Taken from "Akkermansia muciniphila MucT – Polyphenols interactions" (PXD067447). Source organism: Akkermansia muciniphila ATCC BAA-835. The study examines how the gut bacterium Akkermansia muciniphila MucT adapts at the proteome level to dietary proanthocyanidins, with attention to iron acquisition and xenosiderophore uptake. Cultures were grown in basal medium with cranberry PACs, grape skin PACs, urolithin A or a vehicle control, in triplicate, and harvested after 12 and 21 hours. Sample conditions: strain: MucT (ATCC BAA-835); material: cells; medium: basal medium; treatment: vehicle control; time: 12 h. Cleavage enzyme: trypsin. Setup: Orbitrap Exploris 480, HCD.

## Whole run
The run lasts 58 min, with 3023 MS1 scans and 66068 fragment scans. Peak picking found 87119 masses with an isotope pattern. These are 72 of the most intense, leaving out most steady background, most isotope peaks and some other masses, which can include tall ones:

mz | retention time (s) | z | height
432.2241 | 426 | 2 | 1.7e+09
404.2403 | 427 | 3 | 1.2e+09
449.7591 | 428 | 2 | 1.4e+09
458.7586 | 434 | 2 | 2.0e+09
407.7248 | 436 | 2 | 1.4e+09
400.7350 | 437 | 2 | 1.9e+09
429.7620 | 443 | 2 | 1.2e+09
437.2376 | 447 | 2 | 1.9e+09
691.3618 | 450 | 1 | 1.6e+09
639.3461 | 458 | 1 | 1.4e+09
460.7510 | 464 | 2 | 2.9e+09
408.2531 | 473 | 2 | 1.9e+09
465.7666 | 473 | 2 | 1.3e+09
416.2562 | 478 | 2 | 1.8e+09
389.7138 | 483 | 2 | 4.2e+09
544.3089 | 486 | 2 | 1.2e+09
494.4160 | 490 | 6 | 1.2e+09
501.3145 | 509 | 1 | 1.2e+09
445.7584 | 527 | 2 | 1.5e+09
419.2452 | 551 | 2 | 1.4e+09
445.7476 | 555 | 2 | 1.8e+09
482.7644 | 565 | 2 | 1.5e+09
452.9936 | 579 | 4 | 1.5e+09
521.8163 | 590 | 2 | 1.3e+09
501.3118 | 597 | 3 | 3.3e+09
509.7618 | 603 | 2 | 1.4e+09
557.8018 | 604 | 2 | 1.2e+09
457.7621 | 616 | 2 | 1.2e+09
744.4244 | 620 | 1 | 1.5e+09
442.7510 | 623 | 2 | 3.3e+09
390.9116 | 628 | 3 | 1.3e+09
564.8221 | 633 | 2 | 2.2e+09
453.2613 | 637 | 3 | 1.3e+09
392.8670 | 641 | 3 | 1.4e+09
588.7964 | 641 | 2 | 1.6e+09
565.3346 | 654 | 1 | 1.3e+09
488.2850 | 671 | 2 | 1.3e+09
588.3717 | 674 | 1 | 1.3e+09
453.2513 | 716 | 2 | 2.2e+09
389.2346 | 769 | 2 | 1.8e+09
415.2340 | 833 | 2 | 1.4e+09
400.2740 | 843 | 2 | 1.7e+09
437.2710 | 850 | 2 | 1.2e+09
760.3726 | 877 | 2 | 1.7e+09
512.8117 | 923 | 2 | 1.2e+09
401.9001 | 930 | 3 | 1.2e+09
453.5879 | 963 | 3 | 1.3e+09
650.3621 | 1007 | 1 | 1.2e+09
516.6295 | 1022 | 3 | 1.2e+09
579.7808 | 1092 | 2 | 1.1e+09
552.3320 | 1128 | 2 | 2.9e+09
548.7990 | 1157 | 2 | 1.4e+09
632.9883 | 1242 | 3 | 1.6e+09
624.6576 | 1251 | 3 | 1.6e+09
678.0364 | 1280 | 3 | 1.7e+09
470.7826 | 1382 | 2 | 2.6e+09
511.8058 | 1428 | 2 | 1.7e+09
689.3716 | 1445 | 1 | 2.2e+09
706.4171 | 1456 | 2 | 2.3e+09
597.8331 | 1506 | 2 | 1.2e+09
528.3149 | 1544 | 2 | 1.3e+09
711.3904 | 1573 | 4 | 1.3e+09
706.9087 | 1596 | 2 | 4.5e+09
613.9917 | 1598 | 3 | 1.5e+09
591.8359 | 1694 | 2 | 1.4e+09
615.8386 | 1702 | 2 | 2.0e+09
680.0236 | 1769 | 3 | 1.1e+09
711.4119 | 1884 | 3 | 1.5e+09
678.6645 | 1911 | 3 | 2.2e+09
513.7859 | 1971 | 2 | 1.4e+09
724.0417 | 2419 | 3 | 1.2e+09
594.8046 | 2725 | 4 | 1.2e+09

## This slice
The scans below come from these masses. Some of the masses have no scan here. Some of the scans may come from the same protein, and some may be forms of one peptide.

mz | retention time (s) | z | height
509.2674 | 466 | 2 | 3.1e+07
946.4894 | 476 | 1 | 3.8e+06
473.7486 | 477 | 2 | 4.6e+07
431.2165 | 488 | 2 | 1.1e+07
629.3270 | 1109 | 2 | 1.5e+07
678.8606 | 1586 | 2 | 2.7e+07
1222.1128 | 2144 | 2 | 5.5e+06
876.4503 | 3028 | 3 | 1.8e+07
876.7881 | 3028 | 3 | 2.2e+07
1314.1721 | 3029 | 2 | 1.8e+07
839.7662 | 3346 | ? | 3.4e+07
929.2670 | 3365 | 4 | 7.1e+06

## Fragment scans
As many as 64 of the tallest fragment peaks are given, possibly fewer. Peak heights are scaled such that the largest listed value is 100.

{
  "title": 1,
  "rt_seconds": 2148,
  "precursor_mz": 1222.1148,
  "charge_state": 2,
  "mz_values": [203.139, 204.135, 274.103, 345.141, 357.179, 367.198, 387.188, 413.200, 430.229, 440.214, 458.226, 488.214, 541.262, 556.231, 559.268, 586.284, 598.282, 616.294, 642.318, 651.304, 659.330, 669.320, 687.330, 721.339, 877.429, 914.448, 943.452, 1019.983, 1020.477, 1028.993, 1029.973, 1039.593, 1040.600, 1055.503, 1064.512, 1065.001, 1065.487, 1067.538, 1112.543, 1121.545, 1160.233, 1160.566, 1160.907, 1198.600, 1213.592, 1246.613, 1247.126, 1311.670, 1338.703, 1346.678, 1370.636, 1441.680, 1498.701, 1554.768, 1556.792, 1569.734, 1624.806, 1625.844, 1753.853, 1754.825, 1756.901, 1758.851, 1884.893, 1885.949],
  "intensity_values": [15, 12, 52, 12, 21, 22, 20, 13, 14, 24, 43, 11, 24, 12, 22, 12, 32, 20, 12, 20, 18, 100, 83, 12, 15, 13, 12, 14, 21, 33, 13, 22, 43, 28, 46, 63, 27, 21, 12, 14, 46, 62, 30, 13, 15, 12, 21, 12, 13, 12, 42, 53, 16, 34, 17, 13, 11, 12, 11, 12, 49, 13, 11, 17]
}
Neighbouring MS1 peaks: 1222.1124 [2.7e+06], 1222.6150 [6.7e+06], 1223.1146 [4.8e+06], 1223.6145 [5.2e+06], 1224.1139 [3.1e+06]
Peptide call: TGDLATGAPGEIRVNTAEMGDAIIA
Conf.: very strong
Ion assignments: y_2 at 203.139, b_3 at 274.103, int. GDLA at 357.179, b_4 at 387.188, a_5 at 430.229, b_5-H2O at 440.214, b_5 at 458.226, b_6-H2O at 541.262, b_6 at 559.268, b_7-H2O at 598.282, b_7 at 616.294, b_8-H2O at 669.320, b_8 at 687.330, b_18++ at 877.429, b_21-H2O++ at 1019.983, b_21-NH3++ at 1020.477, b_21++ at 1028.993, b_22-H2O++ at 1055.503, b_22++ at 1064.512, b_23-NH3++ at 1112.543, precursor-NH3++ at 1213.592, b_14 at 1338.703, b_17 at 1624.806, b_18 at 1753.853, y_17 at 1756.901, b_19 at 1884.893

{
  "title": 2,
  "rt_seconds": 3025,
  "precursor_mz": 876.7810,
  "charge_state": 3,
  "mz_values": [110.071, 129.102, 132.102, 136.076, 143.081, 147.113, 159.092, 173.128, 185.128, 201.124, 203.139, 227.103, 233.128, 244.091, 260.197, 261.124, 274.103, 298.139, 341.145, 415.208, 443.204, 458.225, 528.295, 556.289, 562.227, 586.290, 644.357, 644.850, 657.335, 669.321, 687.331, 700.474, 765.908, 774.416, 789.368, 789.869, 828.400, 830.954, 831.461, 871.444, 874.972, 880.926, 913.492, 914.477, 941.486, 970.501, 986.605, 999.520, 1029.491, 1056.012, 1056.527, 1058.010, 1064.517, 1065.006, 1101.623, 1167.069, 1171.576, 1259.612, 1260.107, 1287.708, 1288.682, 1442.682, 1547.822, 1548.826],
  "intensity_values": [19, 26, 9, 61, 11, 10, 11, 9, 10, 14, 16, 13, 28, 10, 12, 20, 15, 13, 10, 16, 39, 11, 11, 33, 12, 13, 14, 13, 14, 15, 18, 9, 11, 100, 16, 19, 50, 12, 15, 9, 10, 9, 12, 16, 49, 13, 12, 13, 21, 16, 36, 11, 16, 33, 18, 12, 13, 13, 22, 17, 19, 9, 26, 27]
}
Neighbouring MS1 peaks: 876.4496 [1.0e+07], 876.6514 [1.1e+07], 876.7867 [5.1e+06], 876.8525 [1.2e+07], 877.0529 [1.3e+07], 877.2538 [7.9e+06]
Relative to scan 1, this peptide measures about 185.11 Da heavier. Recurring here: that scan's b_3, b_5 and b_8.
Peptide call: TGDLATGAPGEIRVN[Deamidated]TAEMGDAIIAAL
Conf.: moderate
Other contenders: TGDLATGAPGEIRVNTAEMGDAIIAAL as its M+1 isotope [very weak]
Either deamidation, or the instrument picked a heavier isotope.
Ion assignments for the first candidate: y_1 at 132.102, y_2-H2O at 185.128, y_2 at 203.139, b_3 at 274.103, b_5 at 458.225, b_8-H2O at 669.321, b_8 at 687.331

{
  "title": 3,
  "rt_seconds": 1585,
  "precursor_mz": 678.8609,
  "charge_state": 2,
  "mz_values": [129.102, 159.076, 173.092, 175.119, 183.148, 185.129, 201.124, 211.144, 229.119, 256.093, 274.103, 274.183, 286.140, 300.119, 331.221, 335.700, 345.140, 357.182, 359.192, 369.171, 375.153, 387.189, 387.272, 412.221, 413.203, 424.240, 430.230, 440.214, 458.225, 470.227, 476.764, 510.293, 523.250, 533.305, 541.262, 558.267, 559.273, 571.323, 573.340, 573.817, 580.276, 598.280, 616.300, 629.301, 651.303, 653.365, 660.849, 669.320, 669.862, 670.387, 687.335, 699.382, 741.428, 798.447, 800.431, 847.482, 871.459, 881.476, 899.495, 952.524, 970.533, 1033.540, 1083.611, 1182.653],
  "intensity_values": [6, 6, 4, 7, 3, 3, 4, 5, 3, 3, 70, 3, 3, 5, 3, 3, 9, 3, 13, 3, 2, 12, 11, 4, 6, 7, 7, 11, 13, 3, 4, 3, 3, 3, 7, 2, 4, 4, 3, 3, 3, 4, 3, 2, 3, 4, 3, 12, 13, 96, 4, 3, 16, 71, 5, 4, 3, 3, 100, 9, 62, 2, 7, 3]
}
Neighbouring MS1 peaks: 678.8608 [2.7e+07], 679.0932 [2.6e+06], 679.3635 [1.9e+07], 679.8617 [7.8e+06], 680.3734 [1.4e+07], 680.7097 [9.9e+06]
Against scan 1, the neutral mass is about 1086.51 Da lighter. Shared peaks include scan 1's b_3, b_4, b_5, b_6, b_7 and b_8. Shifted by that mass: that scan's y_17 to 670.387 (y_6 here).
Peptide call: TGDLATGAPGEIRV
Conf.: very strong
Ion assignments: b_2 at 159.076, int. AT at 173.092, int. LA at 185.129, int. DL-CO at 201.124, int. DL at 229.119, b_3-H2O at 256.093, b_3 at 274.103, y_2 at 274.183, int. GDL at 286.140, a_4 at 359.192, b_4-H2O at 369.171, b_4 at 387.189, y_3 at 387.272, a_5 at 430.230, b_5-H2O at 440.214, b_5 at 458.225, y_10-H2O++ at 476.764, y_11-H2O++ at 533.305, b_6-H2O at 541.262, b_6 at 559.273, y_5 at 573.340, b_7-H2O at 598.280, b_7 at 616.300, y_6-NH3 at 653.365, b_8-H2O at 669.320, precursor-H2O++ at 669.862, y_6 at 670.387, b_8 at 687.335, y_7 at 741.428, y_8 at 798.447, y_9-H2O at 881.476, y_9 at 899.495, y_10-H2O at 952.524, y_10 at 970.533, y_11 at 1083.611

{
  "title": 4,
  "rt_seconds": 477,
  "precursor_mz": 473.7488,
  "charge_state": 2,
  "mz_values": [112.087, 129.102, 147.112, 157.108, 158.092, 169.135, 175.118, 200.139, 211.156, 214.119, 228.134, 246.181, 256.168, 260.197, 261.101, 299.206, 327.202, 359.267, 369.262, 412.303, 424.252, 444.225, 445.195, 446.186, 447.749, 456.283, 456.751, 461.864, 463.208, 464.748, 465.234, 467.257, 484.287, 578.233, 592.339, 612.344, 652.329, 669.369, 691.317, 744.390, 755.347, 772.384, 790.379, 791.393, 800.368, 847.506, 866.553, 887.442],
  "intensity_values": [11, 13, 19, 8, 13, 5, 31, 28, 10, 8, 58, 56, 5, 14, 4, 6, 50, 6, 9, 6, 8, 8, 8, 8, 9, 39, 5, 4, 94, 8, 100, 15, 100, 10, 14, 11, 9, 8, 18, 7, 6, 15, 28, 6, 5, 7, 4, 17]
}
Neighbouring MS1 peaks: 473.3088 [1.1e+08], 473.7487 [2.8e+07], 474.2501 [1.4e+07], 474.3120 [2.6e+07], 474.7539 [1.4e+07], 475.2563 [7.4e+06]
Peptide call: RVIDQGCR
Conf.: very strong
Ion assignments: immonium R-NH3 at 112.087, y_1-H2O at 157.108, y_1-NH3 at 158.092, y_1 at 175.118, y_2-NH3 at 261.101, b_3 at 369.262, y_4-H2O at 445.195, y_4-NH3 at 446.186, y_4 at 463.208, precursor-H2O++ at 464.748, precursor-NH3++ at 465.234, b_4-NH3 at 467.257, b_4 at 484.287, y_5 at 578.233, b_5 at 612.344, b_6 at 669.369, y_6 at 691.317, b_7-NH3 at 755.347, b_7 at 772.384, y_7 at 790.379

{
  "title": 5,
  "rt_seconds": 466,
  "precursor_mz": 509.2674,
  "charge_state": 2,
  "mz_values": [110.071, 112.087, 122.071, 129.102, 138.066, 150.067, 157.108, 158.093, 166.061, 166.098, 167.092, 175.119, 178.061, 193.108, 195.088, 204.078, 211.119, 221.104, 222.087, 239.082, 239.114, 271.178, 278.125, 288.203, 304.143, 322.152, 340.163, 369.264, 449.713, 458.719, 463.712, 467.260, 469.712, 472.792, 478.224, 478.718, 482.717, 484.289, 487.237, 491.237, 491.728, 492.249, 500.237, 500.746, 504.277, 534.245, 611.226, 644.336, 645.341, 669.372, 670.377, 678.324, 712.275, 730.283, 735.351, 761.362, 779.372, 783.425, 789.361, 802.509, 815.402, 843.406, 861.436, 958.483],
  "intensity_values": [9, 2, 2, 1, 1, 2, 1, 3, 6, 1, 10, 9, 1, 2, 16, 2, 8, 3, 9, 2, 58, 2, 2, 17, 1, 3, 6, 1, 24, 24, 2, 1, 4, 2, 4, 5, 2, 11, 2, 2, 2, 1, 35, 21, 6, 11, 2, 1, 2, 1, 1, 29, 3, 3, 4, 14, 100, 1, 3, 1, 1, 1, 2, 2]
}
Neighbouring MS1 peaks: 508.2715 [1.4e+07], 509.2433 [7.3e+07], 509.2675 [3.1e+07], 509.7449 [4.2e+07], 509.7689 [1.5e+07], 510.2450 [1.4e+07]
Peptide call: RVIDQGC[Propionamide]R
Conf.: weak
Ion assignments: immonium R-NH3 at 112.087, y_1-H2O at 157.108, y_1-NH3 at 158.093, y_1 at 175.119, b_3 at 369.264, b_4-NH3 at 467.260, b_4 at 484.289, precursor-NH3++ at 500.746, y_4 at 534.245, b_6 at 669.372, b_7 at 843.406, y_7 at 861.436

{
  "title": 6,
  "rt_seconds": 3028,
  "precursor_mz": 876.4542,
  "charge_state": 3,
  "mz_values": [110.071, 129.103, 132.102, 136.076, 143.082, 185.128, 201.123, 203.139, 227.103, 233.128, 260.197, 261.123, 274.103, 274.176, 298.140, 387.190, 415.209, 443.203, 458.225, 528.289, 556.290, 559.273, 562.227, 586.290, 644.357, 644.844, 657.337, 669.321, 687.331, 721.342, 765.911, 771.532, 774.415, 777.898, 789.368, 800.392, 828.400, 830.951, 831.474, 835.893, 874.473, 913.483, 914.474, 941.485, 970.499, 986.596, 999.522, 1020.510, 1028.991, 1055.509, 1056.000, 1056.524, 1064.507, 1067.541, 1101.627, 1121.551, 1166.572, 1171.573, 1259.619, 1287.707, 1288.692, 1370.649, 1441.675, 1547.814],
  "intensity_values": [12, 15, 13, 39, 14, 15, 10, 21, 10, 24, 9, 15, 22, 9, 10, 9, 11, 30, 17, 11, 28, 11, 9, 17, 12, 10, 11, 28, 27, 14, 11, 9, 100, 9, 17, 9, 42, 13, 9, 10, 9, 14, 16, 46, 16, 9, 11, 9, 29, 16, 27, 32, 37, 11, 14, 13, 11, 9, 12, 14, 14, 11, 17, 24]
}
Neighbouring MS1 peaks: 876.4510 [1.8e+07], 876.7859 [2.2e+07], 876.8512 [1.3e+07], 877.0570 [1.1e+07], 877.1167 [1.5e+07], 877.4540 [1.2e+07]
Relative to scan 1, the neutral mass is about 184.13 Da heavier. Shared peaks include that scan's b_3, b_4, b_5, b_6, b_8, b_21++ and b_22++.
Peptide call: TGDLATGAPGEIRVNTAEMGDAIIAAL
Conf.: strong
Ion assignments: y_1 at 132.102, y_2-H2O at 185.128, y_2 at 203.139, b_3 at 274.103, y_3 at 274.176, b_4 at 387.190, b_5 at 458.225, b_6 at 559.273, b_8-H2O at 669.321, b_8 at 687.331, y_9 at 874.473, y_18-H2O++ at 913.483, b_21++ at 1028.991, b_22-H2O++ at 1055.509, b_22-NH3++ at 1056.000, b_22++ at 1064.507
Likely interfering peptide: AYAHITGGGLPENLERFLGDYGADLSIPYWDNTAAQKILK, charge 5, m/z 876.46; its peaks: y_2 at 260.197, b_4 at 443.203, b_5 at 556.290, b_6 at 657.337, b_9 at 828.400, b_10 at 941.485, y_9 at 986.596, y_10 at 1101.627, y_11 at 1287.707, y_13 at 1547.814

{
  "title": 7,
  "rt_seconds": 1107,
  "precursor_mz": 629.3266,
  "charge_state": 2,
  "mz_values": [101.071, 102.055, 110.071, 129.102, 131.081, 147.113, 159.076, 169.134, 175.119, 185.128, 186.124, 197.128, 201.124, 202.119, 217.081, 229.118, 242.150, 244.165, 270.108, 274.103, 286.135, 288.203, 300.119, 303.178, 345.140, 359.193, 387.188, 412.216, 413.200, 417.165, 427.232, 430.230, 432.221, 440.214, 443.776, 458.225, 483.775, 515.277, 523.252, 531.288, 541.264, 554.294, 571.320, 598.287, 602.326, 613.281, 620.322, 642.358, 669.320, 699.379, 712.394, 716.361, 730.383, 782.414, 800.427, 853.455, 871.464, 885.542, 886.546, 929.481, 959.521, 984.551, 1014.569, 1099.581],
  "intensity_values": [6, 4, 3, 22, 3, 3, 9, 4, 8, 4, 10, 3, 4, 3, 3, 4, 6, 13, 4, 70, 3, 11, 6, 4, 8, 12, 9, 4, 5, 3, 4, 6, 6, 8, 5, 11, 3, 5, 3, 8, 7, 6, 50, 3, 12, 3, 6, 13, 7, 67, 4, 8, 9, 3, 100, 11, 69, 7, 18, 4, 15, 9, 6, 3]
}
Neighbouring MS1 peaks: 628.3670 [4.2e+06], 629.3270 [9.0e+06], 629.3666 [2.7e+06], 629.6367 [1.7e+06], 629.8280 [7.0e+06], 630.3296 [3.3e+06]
Compared with scan 3, the neutral mass is about 99.07 Da lighter. The peaks in common include scan 3's b_2, b_3, b_4 and b_5. Moved by the same mass: that scan's y_2 to 175.119 (y_1 here), y_3 to 288.203 (y_2 here), y_6 to 571.320 (y_5 here), y_7 to 642.358 (y_6 here), y_8 to 699.379 (y_7 here).
Peptide call: TGDLATGAPGEIR
Conf.: very strong
Ion assignments: immonium E at 102.055, a_2 at 131.081, b_2 at 159.076, y_1 at 175.119, int. LA at 185.128, int. DL-CO at 201.124, int. DL at 229.118, b_3 at 274.103, y_2 at 288.203, a_4 at 359.193, b_4 at 387.188, y_9-H2O++ at 427.232, a_5 at 430.230, b_5-H2O at 440.214, b_5 at 458.225, y_10-H2O++ at 483.775, b_6-H2O at 541.264, y_5-NH3 at 554.294, y_5 at 571.320, b_7-H2O at 598.287, precursor-H2O++ at 620.322, y_6 at 642.358, b_8-H2O at 669.320, y_7 at 699.379, y_8-H2O at 782.414, y_8 at 800.427, y_9-H2O at 853.455, y_9 at 871.464, y_10 at 984.551, y_11 at 1099.581

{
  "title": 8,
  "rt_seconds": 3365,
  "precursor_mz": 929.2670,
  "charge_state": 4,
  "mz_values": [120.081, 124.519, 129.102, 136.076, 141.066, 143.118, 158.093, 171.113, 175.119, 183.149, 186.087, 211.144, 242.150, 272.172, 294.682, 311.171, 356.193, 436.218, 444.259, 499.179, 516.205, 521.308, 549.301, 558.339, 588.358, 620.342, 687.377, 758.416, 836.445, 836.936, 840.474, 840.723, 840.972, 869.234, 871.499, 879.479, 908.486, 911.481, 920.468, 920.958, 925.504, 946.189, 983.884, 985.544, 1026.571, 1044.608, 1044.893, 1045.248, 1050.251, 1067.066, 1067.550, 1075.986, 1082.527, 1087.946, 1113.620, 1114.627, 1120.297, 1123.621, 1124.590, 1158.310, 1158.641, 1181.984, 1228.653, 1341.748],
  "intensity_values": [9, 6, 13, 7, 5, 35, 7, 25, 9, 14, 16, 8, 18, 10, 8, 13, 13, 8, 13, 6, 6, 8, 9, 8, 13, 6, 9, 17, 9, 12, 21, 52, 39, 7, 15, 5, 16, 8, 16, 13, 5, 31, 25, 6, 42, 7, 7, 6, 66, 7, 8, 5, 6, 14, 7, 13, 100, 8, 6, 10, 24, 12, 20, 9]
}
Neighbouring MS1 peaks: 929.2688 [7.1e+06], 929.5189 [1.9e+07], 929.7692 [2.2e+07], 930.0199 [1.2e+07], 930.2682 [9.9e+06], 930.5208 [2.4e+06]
Peptide call: GIANPIAQILSLSMLLRYSLGEKTAADAIDSAVRR
Conf.: strong
Ion assignments: immonium Y at 136.076, a_2 at 143.118, y_1-NH3 at 158.093, b_2 at 171.113, y_1 at 175.119, int. PI-CO at 183.149, int. AN at 186.087, int. PI at 211.144, b_3 at 242.150, y_5++ at 294.682, b_4 at 356.193, b_5-NH3 at 436.218, y_8++ at 444.259, b_6-NH3 at 549.301, y_5 at 588.358, b_7-NH3 at 620.342, y_13++ at 687.377, y_24+++ at 879.479, y_25+++ at 908.486, y_26+++ at 946.189, y_27+++ at 983.884, y_28+++ at 1026.571, y_29+++ at 1050.251, y_30+++ at 1087.946, y_31+++ at 1120.297, y_32+++ at 1158.310, y_32+++ iso1 at 1158.641, y_33+++ at 1181.984

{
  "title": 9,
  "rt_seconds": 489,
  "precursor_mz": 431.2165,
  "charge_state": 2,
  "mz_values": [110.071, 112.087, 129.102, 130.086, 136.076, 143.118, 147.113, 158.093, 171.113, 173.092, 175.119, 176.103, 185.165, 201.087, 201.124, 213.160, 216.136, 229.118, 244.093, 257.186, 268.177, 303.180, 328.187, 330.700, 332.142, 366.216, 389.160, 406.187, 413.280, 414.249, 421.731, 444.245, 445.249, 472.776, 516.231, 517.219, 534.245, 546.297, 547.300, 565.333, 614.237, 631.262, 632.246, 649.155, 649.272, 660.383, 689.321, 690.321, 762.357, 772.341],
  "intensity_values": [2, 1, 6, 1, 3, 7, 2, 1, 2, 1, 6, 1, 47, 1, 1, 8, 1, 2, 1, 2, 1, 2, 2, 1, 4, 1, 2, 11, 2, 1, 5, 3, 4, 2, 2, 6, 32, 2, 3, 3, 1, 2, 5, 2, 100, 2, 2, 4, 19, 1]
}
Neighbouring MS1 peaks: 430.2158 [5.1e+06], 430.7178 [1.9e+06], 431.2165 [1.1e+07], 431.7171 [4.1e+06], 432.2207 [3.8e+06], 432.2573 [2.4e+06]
Peptide call: VIDQGC[Propionamide]R
Conf.: moderate
Ion assignments: immonium R-NH3 at 112.087, y_1-NH3 at 158.093, y_1 at 175.119, a_2 at 185.165, int. ID-CO at 201.124, b_2 at 213.160, int. ID at 229.118, int. DQ at 244.093, b_3 at 328.187, y_2-NH3 at 332.142, y_3-NH3 at 389.160, y_3 at 406.187, y_4-H2O at 516.231, y_4-NH3 at 517.219, y_4 at 534.245, y_5-H2O at 631.262, y_5-NH3 at 632.246, y_5 at 649.272, y_6 at 762.357

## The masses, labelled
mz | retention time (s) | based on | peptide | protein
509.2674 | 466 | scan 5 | RVIDQGC[Propionamide]R (only a guess) | leuB, if the peptide is right
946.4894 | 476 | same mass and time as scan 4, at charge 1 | RVIDQGCR | leuB
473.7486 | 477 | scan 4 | RVIDQGCR | leuB
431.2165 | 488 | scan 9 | VIDQGC[Propionamide]R (uncertain) | leuB, if the peptide is right
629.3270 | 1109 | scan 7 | TGDLATGAPGEIR | leuB
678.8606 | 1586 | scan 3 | TGDLATGAPGEIRV | leuB
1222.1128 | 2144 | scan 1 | TGDLATGAPGEIRVNTAEMGDAIIA | leuB
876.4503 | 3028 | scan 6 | TGDLATGAPGEIRVNTAEMGDAIIAAL | leuB
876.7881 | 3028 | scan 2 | TGDLATGAPGEIRVN[Deamidated]TAEMGDAIIAAL (uncertain) | leuB, if the peptide is right
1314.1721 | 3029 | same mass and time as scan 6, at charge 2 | TGDLATGAPGEIRVNTAEMGDAIIAAL | leuB
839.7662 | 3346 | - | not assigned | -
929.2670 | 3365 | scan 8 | GIANPIAQILSLSMLLRYSLGEKTAADAIDSAVRR | leuB

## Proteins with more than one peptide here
- Scans 1, 3, 4, 6, 7 and 8: 6 peptides of 3-isopropylmalate dehydrogenase (leuB, B2UQ84). These scans cover residues 301-369 of its 369 residues. Scans 2, 5 and 9 may belong here too.